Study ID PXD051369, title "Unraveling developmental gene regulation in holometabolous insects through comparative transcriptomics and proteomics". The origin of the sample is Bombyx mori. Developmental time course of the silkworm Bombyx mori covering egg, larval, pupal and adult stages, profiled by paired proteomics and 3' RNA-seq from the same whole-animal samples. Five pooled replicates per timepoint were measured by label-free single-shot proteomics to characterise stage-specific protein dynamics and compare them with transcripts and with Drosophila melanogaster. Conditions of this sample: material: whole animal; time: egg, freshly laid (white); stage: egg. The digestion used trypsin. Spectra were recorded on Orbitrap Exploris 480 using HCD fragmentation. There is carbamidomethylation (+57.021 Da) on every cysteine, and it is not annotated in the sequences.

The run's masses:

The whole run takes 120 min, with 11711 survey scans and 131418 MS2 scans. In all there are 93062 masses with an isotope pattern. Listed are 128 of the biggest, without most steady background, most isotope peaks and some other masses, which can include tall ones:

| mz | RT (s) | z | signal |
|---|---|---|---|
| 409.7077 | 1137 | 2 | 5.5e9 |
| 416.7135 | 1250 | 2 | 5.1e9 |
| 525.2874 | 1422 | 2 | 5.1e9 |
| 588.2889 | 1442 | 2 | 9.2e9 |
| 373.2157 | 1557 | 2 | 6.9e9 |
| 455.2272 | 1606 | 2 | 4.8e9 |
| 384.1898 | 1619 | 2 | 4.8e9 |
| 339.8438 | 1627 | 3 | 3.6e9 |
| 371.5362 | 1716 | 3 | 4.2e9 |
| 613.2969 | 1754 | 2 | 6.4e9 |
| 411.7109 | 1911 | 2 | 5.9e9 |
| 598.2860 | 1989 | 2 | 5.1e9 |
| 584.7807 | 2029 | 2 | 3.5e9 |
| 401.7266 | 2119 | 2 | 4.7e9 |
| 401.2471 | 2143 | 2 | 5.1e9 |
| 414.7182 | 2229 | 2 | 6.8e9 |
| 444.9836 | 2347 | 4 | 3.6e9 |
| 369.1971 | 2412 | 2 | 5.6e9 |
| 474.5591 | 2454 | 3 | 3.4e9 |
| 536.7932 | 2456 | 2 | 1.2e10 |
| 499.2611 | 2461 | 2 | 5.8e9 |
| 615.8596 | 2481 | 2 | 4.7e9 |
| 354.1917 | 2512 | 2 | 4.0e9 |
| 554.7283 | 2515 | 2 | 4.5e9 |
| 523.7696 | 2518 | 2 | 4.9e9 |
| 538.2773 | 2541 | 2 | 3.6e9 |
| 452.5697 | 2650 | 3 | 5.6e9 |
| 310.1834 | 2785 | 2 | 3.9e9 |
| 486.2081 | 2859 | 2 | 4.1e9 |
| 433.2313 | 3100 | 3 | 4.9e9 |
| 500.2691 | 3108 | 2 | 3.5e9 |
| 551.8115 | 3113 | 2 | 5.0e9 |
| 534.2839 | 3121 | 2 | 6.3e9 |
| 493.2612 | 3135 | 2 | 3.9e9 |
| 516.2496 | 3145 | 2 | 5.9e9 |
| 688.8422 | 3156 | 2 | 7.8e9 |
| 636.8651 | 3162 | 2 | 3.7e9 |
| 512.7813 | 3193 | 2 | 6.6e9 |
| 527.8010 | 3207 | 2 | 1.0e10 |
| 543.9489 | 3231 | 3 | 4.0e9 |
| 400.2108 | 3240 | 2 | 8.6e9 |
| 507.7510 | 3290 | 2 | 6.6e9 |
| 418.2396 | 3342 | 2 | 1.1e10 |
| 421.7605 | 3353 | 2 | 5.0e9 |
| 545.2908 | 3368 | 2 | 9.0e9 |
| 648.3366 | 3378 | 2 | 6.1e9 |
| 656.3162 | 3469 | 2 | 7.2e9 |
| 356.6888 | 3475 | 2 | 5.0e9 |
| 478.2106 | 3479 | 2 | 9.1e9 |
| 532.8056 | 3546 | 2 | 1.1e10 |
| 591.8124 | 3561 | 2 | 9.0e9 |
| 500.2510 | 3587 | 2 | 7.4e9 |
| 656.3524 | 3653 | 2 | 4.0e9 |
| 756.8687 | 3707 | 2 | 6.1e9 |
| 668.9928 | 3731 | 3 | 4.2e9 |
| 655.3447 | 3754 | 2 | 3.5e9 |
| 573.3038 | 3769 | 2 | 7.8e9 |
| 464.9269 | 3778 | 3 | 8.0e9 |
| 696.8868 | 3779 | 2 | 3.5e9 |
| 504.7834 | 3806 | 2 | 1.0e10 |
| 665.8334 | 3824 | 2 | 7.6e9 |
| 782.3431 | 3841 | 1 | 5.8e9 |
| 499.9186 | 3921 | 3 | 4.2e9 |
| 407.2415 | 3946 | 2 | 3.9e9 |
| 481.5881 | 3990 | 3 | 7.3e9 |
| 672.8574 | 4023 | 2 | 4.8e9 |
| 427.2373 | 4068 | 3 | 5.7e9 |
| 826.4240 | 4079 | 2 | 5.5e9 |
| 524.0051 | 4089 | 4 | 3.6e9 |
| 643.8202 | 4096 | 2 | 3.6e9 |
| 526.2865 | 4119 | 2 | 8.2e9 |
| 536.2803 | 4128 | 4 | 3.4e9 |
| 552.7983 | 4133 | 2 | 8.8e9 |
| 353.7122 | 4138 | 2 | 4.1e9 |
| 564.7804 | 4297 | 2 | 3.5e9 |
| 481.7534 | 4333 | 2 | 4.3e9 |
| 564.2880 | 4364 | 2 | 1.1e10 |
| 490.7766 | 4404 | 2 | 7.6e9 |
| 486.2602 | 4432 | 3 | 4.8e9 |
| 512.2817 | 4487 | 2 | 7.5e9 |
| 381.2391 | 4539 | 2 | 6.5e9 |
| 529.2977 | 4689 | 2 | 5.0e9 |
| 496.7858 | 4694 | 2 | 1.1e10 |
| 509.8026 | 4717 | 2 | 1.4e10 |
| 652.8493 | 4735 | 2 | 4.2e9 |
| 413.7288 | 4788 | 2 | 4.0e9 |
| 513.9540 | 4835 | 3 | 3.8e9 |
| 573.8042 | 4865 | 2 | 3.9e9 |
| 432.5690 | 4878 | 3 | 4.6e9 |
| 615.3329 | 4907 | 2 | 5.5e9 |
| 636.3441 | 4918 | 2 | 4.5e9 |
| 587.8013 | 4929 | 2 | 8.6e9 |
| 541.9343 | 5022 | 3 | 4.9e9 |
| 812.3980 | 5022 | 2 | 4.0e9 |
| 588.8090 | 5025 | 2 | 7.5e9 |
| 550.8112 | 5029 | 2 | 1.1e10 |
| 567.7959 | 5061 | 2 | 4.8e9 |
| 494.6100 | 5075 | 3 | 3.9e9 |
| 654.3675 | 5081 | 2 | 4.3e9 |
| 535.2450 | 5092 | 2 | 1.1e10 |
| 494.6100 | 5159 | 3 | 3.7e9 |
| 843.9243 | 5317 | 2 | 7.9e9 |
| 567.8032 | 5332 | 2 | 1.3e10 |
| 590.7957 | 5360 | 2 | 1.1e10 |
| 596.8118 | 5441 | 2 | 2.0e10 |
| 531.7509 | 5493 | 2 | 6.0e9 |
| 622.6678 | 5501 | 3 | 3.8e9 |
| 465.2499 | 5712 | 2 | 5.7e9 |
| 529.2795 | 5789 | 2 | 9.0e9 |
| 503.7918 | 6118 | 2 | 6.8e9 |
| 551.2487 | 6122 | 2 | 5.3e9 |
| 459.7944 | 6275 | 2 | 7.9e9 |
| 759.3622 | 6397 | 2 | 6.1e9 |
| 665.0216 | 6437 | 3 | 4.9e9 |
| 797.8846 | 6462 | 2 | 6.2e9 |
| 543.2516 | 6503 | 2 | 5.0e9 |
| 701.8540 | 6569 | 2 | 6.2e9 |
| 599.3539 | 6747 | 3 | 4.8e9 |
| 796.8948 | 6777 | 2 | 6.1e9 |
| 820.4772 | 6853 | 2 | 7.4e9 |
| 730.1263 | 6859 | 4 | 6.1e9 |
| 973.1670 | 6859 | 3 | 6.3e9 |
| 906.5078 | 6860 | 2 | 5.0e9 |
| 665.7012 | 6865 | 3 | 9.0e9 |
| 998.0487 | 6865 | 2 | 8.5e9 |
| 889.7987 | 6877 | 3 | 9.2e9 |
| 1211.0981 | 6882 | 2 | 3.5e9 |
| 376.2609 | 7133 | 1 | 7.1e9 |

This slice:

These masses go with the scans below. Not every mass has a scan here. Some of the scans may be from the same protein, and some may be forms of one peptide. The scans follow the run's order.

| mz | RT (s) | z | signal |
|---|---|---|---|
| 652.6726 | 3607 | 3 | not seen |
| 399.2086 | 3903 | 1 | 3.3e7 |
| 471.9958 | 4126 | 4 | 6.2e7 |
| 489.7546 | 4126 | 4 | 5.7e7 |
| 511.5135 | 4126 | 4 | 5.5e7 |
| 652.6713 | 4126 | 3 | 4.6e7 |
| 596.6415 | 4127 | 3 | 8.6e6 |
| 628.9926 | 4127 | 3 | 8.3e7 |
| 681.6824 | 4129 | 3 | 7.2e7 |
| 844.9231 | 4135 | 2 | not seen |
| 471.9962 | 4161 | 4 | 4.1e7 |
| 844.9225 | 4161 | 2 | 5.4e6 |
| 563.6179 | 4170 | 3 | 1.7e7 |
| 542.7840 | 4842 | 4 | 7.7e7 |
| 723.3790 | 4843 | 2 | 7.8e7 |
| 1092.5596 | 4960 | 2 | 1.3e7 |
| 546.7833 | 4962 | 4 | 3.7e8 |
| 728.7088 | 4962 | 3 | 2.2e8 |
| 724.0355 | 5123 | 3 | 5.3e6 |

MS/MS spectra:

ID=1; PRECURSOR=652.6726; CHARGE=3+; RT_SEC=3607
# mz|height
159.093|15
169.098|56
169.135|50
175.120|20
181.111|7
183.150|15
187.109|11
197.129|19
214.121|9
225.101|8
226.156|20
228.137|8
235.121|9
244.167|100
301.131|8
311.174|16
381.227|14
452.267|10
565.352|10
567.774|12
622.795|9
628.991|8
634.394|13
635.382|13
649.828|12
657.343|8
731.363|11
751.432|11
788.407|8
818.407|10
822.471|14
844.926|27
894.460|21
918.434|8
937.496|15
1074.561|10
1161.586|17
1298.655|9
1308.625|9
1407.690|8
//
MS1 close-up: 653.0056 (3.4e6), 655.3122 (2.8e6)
Interpreted peaks: y2 +PK = 244.167, y3 +H = 381.227, y4 +A = 452.267, y5 +L = 565.352, y6 +W = 751.432, y7 +A = 822.471, y8 +D = 937.496, y9 +H = 1074.561, y10 +S = 1161.586, y11 +H = 1298.655, y11^2+ = 649.828, y12^2+ +Y = 731.363, y14^2+ +NL = 844.926, y15^2+ +V = 894.460, y16^3+ +P = 628.991, b2 +AP = 169.098, b10^2+ = 567.774, y2-H2O = 226.156, int(PV-CO) = 169.135, int(PV) = 197.129, int(VN) = 214.121, int(HS) = 225.101, int(NL) = 228.137, int(HP) = 235.121, int(YH) = 301.131, int(PVN) = 311.174, Imm-W = 159.093
Assignment: APVNLYHSHDAWLAHPK
Probability correct: 99%
From: Egg-specific protein (693022, Q17219)

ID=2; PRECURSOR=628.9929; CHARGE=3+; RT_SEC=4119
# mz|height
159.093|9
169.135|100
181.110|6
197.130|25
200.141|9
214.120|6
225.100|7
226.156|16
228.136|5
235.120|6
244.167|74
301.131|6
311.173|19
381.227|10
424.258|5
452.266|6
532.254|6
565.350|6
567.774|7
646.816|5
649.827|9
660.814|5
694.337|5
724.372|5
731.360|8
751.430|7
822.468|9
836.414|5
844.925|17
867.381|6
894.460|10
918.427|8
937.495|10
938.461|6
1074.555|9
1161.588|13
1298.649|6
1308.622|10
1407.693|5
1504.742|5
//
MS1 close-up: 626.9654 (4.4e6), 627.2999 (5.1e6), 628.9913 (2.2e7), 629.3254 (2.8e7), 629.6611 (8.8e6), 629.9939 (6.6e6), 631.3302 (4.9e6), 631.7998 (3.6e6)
Against scan 1, the neutral mass is about 71.04 Da lighter. Shared peaks include that scan's y8, y9, y10, y11, y11^2+, y12^2+, y14^2+ and y15^2+. Moved by the same mass, divided by the ion's charge: that scan's b10^2+ to 532.254 (b9^2+ here).
Interpreted peaks: y2 +PK = 244.167, y3 +H = 381.227, y4 +A = 452.266, y5 +L = 565.350, y6 +W = 751.430, y7 +A = 822.468, y8 +D = 937.495, y9 +H = 1074.555, y10 +S = 1161.588, y11 +H = 1298.649, y11^2+ = 649.827, y12^2+ +Y = 731.360, y14^2+ +NL = 844.925, y15^2+ +V = 894.460, b2 +PV = 197.130, b3 +N = 311.173, b4 +L = 424.258, b9^2+ = 532.254, b10^2+ +A = 567.774, b11^2+ +W = 660.814, b13 +LA = 1504.742, y2-H2O = 226.156, y14-NH3^2+ = 836.414, a2 = 169.135, int(NL-CO) = 200.141, int(VN) = 214.120, int(HS) = 225.100, int(NL) = 228.136, int(HP) = 235.120, int(YH) = 301.131, Imm-W = 159.093
Assignment: PVNLYHSHDAWLAHPK
Probability correct: 99%
From: Egg-specific protein (693022, Q17219)

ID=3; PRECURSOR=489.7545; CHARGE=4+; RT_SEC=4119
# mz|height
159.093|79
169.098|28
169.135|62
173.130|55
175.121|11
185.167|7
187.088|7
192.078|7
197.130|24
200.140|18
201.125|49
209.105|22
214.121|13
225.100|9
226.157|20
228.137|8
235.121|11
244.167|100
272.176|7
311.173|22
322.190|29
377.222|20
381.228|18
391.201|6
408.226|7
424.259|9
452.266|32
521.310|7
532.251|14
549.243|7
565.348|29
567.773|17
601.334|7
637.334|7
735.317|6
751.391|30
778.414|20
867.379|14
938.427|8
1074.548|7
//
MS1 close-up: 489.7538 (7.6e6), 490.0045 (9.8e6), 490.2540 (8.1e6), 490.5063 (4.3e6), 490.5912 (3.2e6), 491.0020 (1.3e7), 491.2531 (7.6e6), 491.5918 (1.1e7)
Same neutral mass as scan 1, at another charge, but 9 min later. The peaks in common include that scan's b2, b10^2+, y2, y3, y4, y5 and y9.
Interpreted peaks: y2 +PK = 244.167, y3 +H = 381.228, y4 +A = 452.266, y5 +L = 565.348, y9 = 1074.548, b2 +AP = 169.098, b10^2+ = 567.773, y2-H2O = 226.157, int(PVN) = 311.173, int(LAH) = 322.190, int(NLY) = 391.201, int(PVNL) = 424.259, Imm-W = 159.093
Assignment: APVNLYHSHDAWLAHPK
Probability correct: 90%
From: Egg-specific protein (693022, Q17219)

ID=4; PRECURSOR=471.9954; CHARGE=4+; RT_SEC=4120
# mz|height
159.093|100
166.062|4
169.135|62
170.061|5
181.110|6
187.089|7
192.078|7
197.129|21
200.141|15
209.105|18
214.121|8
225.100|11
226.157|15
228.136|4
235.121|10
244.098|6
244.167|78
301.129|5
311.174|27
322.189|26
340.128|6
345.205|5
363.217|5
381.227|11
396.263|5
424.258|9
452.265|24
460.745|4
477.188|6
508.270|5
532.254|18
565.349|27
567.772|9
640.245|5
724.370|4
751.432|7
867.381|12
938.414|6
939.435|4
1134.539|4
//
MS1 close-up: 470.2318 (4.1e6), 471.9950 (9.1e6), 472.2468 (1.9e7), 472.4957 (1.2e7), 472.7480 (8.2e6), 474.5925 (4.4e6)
The same neutral mass as scan 2, at another charge and at about the same time. The peaks in common include scan 2's b4, b9^2+, b10^2+, y2, y3, y4, y5 and y6.
Interpreted peaks: y2 +PK = 244.167, y3 +H = 381.227, y4 +A = 452.265, y5 +L = 565.349, y6 +W = 751.432, b2 +PV = 197.129, b3 +N = 311.174, b4 +L = 424.258, b9^2+ = 532.254, b10 +A = 1134.539, b10^2+ = 567.772, y2-H2O = 226.157, y3-H2O = 363.217, a2 = 169.135, a4 = 396.263, int(AH-CO) = 181.110, int(NL-CO) = 200.141, int(AH) = 209.105, int(VN) = 214.121, int(HS) = 225.100, int(NL) = 228.136, int(HP) = 235.121, int(YH) = 301.129, int(LAH) = 322.189, int(SHD) = 340.128, int(HSHD) = 477.188, int(WLAH) = 508.270, Imm-W = 159.093
Assignment: PVNLYHSHDAWLAHPK
Probability correct: 99%
From: Egg-specific protein (693022, Q17219)

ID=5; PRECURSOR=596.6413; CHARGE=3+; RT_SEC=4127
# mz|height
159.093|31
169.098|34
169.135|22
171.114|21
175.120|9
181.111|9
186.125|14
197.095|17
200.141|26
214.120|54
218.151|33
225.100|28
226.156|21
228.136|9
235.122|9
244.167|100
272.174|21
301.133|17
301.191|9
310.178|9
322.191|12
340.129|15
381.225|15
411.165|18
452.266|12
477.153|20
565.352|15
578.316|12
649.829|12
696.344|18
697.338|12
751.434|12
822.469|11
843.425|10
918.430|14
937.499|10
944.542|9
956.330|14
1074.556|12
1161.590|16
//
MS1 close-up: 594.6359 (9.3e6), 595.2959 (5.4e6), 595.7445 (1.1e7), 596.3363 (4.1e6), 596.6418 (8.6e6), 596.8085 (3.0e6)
Compared with scan 4, the neutral mass is about 97.05 Da lighter. The two peak together, so the shorter may have broken off the longer in the ion source. Shared peaks include scan 4's y2, y3, y4, y5 and y6. Moved by the same mass: that scan's b3 to 214.120 (b2 here).
Interpreted peaks: y2 +PK = 244.167, y3 +H = 381.225, y4 +A = 452.266, y5 +L = 565.352, y6 +W = 751.434, y7 +A = 822.469, y8 +D = 937.499, y9 +H = 1074.556, y10 +S = 1161.590, y11^2+ +H = 649.829, b2 +VN = 214.120, y2-H2O = 226.156, b2-NH3 = 197.095, b3-NH3 = 310.178, b6-H2O = 696.344, b6-NH3 = 697.338, a2 = 186.125, int(NL-CO) = 200.141, int(HS) = 225.100, int(NL) = 228.136, int(HP) = 235.122, int(YH) = 301.133, int(LAH) = 322.191, int(SHD) = 340.129, int(SHDA) = 411.165, Imm-W = 159.093
Assignment: VNLYHSHDAWLAHPK
Probability correct: 99%
From: Egg-specific protein (693022, Q17219)

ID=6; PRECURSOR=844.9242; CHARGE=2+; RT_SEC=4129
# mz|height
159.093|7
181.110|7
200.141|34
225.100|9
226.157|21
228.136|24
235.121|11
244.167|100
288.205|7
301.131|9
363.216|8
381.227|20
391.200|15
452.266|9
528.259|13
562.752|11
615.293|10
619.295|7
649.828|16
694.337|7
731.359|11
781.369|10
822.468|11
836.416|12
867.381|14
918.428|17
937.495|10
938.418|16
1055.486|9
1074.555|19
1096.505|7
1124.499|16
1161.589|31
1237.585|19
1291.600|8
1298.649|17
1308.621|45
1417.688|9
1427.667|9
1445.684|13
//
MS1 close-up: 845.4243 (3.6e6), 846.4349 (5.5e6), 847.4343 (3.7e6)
Relative to scan 5, the neutral mass is about 99.07 Da lighter. Shared peaks include that scan's y2, y3, y4, y7, y8, y9, y10 and y11^2+.
Interpreted peaks: y2 +PK = 244.167, y3 +H = 381.227, y4 +A = 452.266, y7 +AWL = 822.468, y8 +D = 937.495, y9 +H = 1074.555, y10 +S = 1161.589, y11 +H = 1298.649, y11^2+ = 649.828, y12^2+ +Y = 731.359, b2 +NL = 228.136, b3 +Y = 391.200, b4 +H = 528.259, b5 +S = 615.293, b7 +HD = 867.381, b8 +A = 938.418, b9 +W = 1124.499, b9^2+ = 562.752, b10 +L = 1237.585, b10^2+ = 619.295, b11 +A = 1308.621, b12 +H = 1445.684, y2-H2O = 226.157, y3-H2O = 363.216, b11-NH3 = 1291.600, b12-H2O = 1427.667, a2 = 200.141, a9 = 1096.505, a12 = 1417.688, precursor-NH3^2+ = 836.416, int(HS) = 225.100, int(HP) = 235.121, int(YH) = 301.131, Imm-W = 159.093
Assignment: NLYHSHDAWLAHPK
Probability correct: 99%
From: Egg-specific protein (693022, Q17219)

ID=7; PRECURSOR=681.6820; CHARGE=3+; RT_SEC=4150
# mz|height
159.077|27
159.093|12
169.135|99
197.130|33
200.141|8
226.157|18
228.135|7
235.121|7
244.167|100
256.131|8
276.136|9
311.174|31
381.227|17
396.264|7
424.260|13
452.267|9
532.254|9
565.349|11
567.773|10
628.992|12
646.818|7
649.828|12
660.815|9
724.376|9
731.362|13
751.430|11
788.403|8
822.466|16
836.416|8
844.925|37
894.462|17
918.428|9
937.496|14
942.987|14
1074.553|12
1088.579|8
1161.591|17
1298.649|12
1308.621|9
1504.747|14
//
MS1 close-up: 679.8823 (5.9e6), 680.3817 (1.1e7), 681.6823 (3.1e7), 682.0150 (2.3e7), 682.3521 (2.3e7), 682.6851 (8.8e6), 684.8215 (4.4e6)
Compared with scan 1, this peptide measures about 87.03 Da heavier. Recurring here: scan 1's y9, y10, y11, y11^2+, y12^2+, y14^2+, y15^2+ and y16^3+. Moved by the same mass: that scan's b2 to 256.131 (b3 here).
Interpreted peaks: y2 +PK = 244.167, y3 +H = 381.227, y4 +A = 452.267, y5 +L = 565.349, y6 +W = 751.430, y7 +A = 822.466, y8 +D = 937.496, y9 +H = 1074.553, y10 +S = 1161.591, y11 +H = 1298.649, y11^2+ = 649.828, y12^2+ +Y = 731.362, y14^2+ +NL = 844.925, y15^2+ +V = 894.462, y16^2+ +P = 942.987, y16^3+ = 628.992, b2 +SA = 159.077, b3 +P = 256.131, y2-H2O = 226.157, y14-NH3^2+ = 836.416, a3 = 228.135, int(PV-CO) = 169.135, int(PV) = 197.130, int(HP) = 235.121, int(PVN) = 311.174, int(PVNL) = 424.260, Imm-W = 159.093
Assignment: SAPVNLYHSHDAWLAHPK
Probability correct: 99%
From: Egg-specific protein (693022, Q17219)

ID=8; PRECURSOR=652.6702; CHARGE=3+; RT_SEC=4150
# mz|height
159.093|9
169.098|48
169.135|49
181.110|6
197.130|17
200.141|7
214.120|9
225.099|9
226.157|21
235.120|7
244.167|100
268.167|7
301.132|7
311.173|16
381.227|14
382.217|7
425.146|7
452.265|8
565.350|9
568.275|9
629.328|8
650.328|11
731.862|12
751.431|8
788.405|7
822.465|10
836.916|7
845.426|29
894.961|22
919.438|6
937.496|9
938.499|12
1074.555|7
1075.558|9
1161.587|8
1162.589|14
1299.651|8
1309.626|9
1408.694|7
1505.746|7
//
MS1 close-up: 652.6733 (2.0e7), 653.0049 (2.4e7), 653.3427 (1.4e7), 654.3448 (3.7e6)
The same neutral mass as scan 3, in a different charge state. The peaks in common include scan 3's b2, y2, y3, y4, y5 and y9.
Interpreted peaks: y2 +PK = 244.167, y3 +H = 381.227, y4 +A = 452.265, y5 +L = 565.350, y6 +W = 751.431, y7 +A = 822.465, y8 +D = 937.496, y9 +H = 1074.555, y10 +S = 1161.587, b2 +AP = 169.098, b3 +V = 268.167, y2-H2O = 226.157, int(PV-CO) = 169.135, int(PV) = 197.130, int(VN) = 214.120, int(HS) = 225.099, int(HP) = 235.120, int(YH) = 301.132, int(PVN) = 311.173, Imm-W = 159.093, y9 13C = 1075.558
Assignment: APVNLYHSHDAWLAHPK
Probability correct: 99%
From: Egg-specific protein (693022, Q17219)

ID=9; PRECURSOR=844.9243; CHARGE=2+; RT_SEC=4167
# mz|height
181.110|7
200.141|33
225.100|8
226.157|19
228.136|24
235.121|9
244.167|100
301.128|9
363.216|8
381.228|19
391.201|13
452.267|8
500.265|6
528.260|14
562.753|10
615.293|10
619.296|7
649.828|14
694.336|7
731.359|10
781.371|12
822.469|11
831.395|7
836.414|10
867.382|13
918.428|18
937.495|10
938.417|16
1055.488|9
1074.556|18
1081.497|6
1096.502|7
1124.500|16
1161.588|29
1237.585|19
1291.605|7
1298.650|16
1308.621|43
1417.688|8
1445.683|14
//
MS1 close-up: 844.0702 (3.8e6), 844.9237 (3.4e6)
Same precursor as scan 6. Shared peaks include that scan's y4, y7, y8, y9, y10, y11, y11^2+ and y12^2+.
Interpreted peaks: y2 +PK = 244.167, y3 +H = 381.228, y4 +A = 452.267, y7 +AWL = 822.469, y8 +D = 937.495, y9 +H = 1074.556, y10 +S = 1161.588, y11 +H = 1298.650, y11^2+ = 649.828, y12^2+ +Y = 731.359, b2 +NL = 228.136, b3 +Y = 391.201, b4 +H = 528.260, b5 +S = 615.293, b7 +HD = 867.382, b8 +A = 938.417, b9 +W = 1124.500, b9^2+ = 562.753, b10 +L = 1237.585, b10^2+ = 619.296, b11 +A = 1308.621, b12 +H = 1445.683, y2-H2O = 226.157, y3-H2O = 363.216, b11-NH3 = 1291.605, a2 = 200.141, a4 = 500.265, a9 = 1096.502, a12 = 1417.688, precursor-NH3^2+ = 836.414, int(HS) = 225.100, int(HP) = 235.121
Assignment: NLYHSHDAWLAHPK
Probability correct: 99%
From: Egg-specific protein (693022, Q17219)

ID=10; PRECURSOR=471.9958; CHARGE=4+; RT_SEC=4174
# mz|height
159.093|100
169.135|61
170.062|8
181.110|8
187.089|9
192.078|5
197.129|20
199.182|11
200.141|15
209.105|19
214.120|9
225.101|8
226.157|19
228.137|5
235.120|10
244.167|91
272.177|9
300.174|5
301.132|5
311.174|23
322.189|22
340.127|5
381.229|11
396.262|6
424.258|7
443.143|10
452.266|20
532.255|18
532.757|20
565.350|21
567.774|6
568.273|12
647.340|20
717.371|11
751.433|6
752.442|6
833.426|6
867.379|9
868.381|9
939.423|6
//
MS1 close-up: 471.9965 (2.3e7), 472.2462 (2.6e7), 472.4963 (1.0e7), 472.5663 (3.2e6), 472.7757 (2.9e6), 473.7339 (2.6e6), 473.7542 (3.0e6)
The same precursor as scan 4. Recurring here: that scan's b4, b9^2+, b10^2+, y2, y3, y4, y5 and y6.
Interpreted peaks: y2 +PK = 244.167, y3 +H = 381.229, y4 +A = 452.266, y5 +L = 565.350, y6 +W = 751.433, b2 +PV = 197.129, b3 +N = 311.174, b4 +L = 424.258, b9^2+ = 532.255, b10^2+ +A = 567.774, y2-H2O = 226.157, a2 = 169.135, a4 = 396.262, int(AH-CO) = 181.110, int(NL-CO) = 200.141, int(AH) = 209.105, int(VN) = 214.120, int(HS) = 225.101, int(NL) = 228.137, int(HP) = 235.120, int(WL-CO) = 272.177, int(WL) = 300.174, int(YH) = 301.132, int(LAH) = 322.189, int(SHD) = 340.127, Imm-W = 159.093, b9^2+ 13C = 532.757
Assignment: PVNLYHSHDAWLAHPK
Probability correct: 99%
From: Egg-specific protein (693022, Q17219)

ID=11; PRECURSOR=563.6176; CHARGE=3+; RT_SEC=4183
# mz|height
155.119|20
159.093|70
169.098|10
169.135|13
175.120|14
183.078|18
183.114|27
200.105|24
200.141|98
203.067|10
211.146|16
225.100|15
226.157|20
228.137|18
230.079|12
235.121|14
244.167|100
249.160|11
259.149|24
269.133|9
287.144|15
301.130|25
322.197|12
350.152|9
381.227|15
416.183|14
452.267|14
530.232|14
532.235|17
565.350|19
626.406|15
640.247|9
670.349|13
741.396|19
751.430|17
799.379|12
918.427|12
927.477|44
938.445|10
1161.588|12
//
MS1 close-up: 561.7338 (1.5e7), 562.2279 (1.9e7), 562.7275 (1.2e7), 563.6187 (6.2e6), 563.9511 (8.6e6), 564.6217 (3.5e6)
Same neutral mass as scan 6, at another charge. Recurring here: that scan's b2, y2, y3, y4 and y10.
Interpreted peaks: y2 +PK = 244.167, y3 +H = 381.227, y4 +A = 452.267, y5 +L = 565.350, y6 +W = 751.430, y10 = 1161.588, b2 +NL = 228.137, y2-H2O = 226.157, a2 = 200.141, int(HS) = 225.100, int(HP) = 235.121, int(YH) = 301.130, Imm-W = 159.093
Assignment: NLYHSHDAWLAHPK
Probability correct: 99%
From: Egg-specific protein (693022, Q17219)

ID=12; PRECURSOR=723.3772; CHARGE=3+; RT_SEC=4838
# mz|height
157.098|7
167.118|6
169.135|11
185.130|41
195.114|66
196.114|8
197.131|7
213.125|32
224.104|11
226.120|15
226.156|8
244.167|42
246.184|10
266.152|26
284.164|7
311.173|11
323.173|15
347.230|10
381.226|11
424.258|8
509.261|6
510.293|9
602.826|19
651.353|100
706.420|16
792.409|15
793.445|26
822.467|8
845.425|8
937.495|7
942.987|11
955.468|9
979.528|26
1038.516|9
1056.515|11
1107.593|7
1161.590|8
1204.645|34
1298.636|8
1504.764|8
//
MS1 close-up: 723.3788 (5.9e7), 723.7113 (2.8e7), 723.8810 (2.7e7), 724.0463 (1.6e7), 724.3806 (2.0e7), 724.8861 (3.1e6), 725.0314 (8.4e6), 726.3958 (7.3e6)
Interpreted peaks: y2 +PK = 244.167, y3 +H = 381.226, y7 = 822.467, y8 +D = 937.495, y10 +SH = 1161.590, y11 +H = 1298.636, y16^2+ = 942.987, b2 +(+26)-VS = 213.125, b3 +A = 284.164, y2-H2O = 226.156, b2-H2O = 195.114, b3-H2O = 266.152, a2 = 185.130, int(PVN) = 311.173, int(PVNL) = 424.258
Assignment: (+26)-VSAPVNLYHSHDAWLAHPK
Probability correct: 40%
From: Egg-specific protein (693022, Q17219), if the peptide is right

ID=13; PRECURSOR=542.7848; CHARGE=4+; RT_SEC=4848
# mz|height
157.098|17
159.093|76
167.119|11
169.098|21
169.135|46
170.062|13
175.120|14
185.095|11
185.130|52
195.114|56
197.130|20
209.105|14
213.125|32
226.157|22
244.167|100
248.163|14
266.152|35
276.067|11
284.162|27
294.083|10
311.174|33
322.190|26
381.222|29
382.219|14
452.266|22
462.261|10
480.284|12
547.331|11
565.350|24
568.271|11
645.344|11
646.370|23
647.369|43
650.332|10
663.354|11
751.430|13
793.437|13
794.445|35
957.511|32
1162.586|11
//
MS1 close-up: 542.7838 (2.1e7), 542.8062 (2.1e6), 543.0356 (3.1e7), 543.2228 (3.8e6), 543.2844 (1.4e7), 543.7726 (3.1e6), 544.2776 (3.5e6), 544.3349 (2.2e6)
Interpreted peaks: y2 +PK = 244.167, y4 +AH = 452.266, y5 +L = 565.350, y6 +W = 751.430, b2 +(+26)-VS = 213.125, b3 +A = 284.162, b5 +PV = 480.284, y2-H2O = 226.157, b2-H2O = 195.114, b3-H2O = 266.152, a2 = 185.130, int(AP) = 169.098, int(PV-CO) = 169.135, int(PV) = 197.130, int(AH) = 209.105, int(PVN) = 311.174, int(LAH) = 322.190, Imm-W = 159.093
Assignment: (+26)-VSAPVNLYHSHDAWLAHPK
Probability correct: 40%
From: Egg-specific protein (693022, Q17219), if the peptide is right

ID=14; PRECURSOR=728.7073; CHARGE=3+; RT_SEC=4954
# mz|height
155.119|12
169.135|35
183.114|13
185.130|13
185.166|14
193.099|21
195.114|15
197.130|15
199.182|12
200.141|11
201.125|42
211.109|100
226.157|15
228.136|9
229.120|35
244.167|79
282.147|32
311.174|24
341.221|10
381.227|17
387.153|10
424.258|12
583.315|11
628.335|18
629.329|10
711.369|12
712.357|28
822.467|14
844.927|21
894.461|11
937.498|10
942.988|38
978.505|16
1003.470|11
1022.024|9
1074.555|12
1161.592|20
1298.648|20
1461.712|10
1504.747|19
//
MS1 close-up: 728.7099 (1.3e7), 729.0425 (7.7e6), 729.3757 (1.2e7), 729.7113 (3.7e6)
Compared with scan 7, this peptide measures about 141.08 Da heavier. Recurring here: scan 7's y7, y8, y9, y10, y11, y14^2+, y15^2+ and y16^2+.
Interpreted peaks: y2 +PK = 244.167, y3 +H = 381.227, y7 = 822.467, y8 +D = 937.498, y9 +H = 1074.555, y10 +S = 1161.592, y11 +H = 1298.648, y12 +Y = 1461.712, y14^2+ +NL = 844.927, y15^2+ +V = 894.461, y16^2+ +P = 942.988, y17^2+ +A = 978.505, y18^2+ +S = 1022.024, b2 +(ac)-VS = 229.120, y2-H2O = 226.157, b2-H2O = 211.109, b3-H2O = 282.147, a2 = 201.125, int(PV-CO) = 169.135, int(LA) = 185.130, int(PV) = 197.130, int(NL-CO) = 200.141, int(NL) = 228.136, int(PVN) = 311.174, int(PVNL) = 424.258
Assignment: (ac)-VSAPVNLYHSHDAWLAHPK
Probability correct: 85%
From: Egg-specific protein (693022, Q17219)

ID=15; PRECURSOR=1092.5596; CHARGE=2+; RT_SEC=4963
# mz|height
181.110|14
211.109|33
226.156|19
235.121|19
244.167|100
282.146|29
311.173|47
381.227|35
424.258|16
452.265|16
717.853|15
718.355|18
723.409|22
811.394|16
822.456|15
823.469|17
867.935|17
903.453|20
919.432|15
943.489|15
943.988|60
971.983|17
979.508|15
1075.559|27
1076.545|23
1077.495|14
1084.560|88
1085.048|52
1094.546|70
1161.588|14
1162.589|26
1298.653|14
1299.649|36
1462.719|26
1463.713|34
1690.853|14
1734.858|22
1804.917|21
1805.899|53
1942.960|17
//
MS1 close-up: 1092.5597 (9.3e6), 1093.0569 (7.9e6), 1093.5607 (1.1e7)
Interpreted peaks: y2 +PK = 244.167, y3 +H = 381.227, y4 +A = 452.265, y10 = 1161.588, y11 +H = 1298.653, b7 = 723.409, y2-H2O = 226.156, b2-H2O = 211.109, b3-H2O = 282.146, int(PVN) = 311.173, int(PVNL) = 424.258
Assignment: (ac)-VSAPVNLYHSHDAWLAHPK
Probability correct: 35%
From: Egg-specific protein (693022, Q17219), if the peptide is right

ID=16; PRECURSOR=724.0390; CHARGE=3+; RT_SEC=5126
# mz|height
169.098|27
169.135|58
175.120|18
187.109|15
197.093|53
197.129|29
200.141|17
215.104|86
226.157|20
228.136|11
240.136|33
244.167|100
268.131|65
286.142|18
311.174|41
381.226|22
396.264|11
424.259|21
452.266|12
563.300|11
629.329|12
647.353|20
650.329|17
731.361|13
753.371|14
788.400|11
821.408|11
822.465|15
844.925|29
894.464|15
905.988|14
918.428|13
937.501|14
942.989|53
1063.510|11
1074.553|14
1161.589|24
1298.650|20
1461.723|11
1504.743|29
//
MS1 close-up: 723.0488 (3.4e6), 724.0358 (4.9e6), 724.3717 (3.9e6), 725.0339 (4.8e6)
Compared with scan 14, the neutral mass is about 14.00 Da lighter. Shared peaks include scan 14's y8, y9, y10, y11, y12, y14^2+, y15^2+ and y16^2+.
Interpreted peaks: y2 +PK = 244.167, y3 +H = 381.226, y4 +A = 452.266, y7 +AWL = 822.465, y8 +D = 937.501, y9 +H = 1074.553, y10 +S = 1161.589, y11 +H = 1298.650, y12 +Y = 1461.723, y12^2+ = 731.361, y14^2+ +NL = 844.925, y15^2+ +V = 894.464, y16^2+ +P = 942.989, b2 +(fo)-VS = 215.104, b3 +A = 286.142, y2-H2O = 226.157, b2-H2O = 197.093, b3-H2O = 268.131, a2 = 187.109, int(AP) = 169.098, int(PV-CO) = 169.135, int(PV) = 197.129, int(NL-CO) = 200.141, int(NL) = 228.136, int(PVN) = 311.174, int(PVNL) = 424.259
Assignment: (fo)-VSAPVNLYHSHDAWLAHPK
Probability correct: 75%
Next best: VS(fo)APVNLYHSHDAWLAHPK (prob. 15%)
Localization is not certain.
From: Egg-specific protein (693022, Q17219)

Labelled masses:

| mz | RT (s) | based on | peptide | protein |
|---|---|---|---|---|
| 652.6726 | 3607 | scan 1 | APVNLYHSHDAWLAHPK | Egg-specific protein (Q17219) |
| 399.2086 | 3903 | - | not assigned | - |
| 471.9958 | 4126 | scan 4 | PVNLYHSHDAWLAHPK | Egg-specific protein (Q17219) |
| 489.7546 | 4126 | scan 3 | APVNLYHSHDAWLAHPK | Egg-specific protein (Q17219) |
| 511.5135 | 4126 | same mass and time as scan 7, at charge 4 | SAPVNLYHSHDAWLAHPK | Egg-specific protein (Q17219) |
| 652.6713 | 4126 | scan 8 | APVNLYHSHDAWLAHPK | Egg-specific protein (Q17219) |
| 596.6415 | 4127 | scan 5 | VNLYHSHDAWLAHPK | Egg-specific protein (Q17219) |
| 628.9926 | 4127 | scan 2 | PVNLYHSHDAWLAHPK | Egg-specific protein (Q17219) |
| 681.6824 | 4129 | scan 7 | SAPVNLYHSHDAWLAHPK | Egg-specific protein (Q17219) |
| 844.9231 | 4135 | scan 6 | NLYHSHDAWLAHPK | Egg-specific protein (Q17219) |
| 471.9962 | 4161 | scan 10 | PVNLYHSHDAWLAHPK | Egg-specific protein (Q17219) |
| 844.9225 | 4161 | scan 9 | NLYHSHDAWLAHPK | Egg-specific protein (Q17219) |
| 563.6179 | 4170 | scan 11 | NLYHSHDAWLAHPK | Egg-specific protein (Q17219) |
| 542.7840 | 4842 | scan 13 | (+26)-VSAPVNLYHSHDAWLAHPK (only a guess) | Egg-specific protein (Q17219), if the peptide is right |
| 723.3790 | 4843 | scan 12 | (+26)-VSAPVNLYHSHDAWLAHPK (only a guess) | Egg-specific protein (Q17219), if the peptide is right |
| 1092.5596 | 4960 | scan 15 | (ac)-VSAPVNLYHSHDAWLAHPK (only a guess) | Egg-specific protein (Q17219), if the peptide is right |
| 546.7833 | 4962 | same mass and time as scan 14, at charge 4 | (ac)-VSAPVNLYHSHDAWLAHPK | Egg-specific protein (Q17219) |
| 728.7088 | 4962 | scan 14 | (ac)-VSAPVNLYHSHDAWLAHPK | Egg-specific protein (Q17219) |
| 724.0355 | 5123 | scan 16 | (fo)-VSAPVNLYHSHDAWLAHPK (site uncertain) | Egg-specific protein (Q17219) |

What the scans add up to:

- Scans 1, 2, 3, 4, 5, 6, 7, 8, 9, 10, 11, 14 and 16: 6 peptides of Egg-specific protein (693022, Q17219). These scans cover residues 490-508 of its 559 residues. Scans 12, 13 and 15 may belong here too.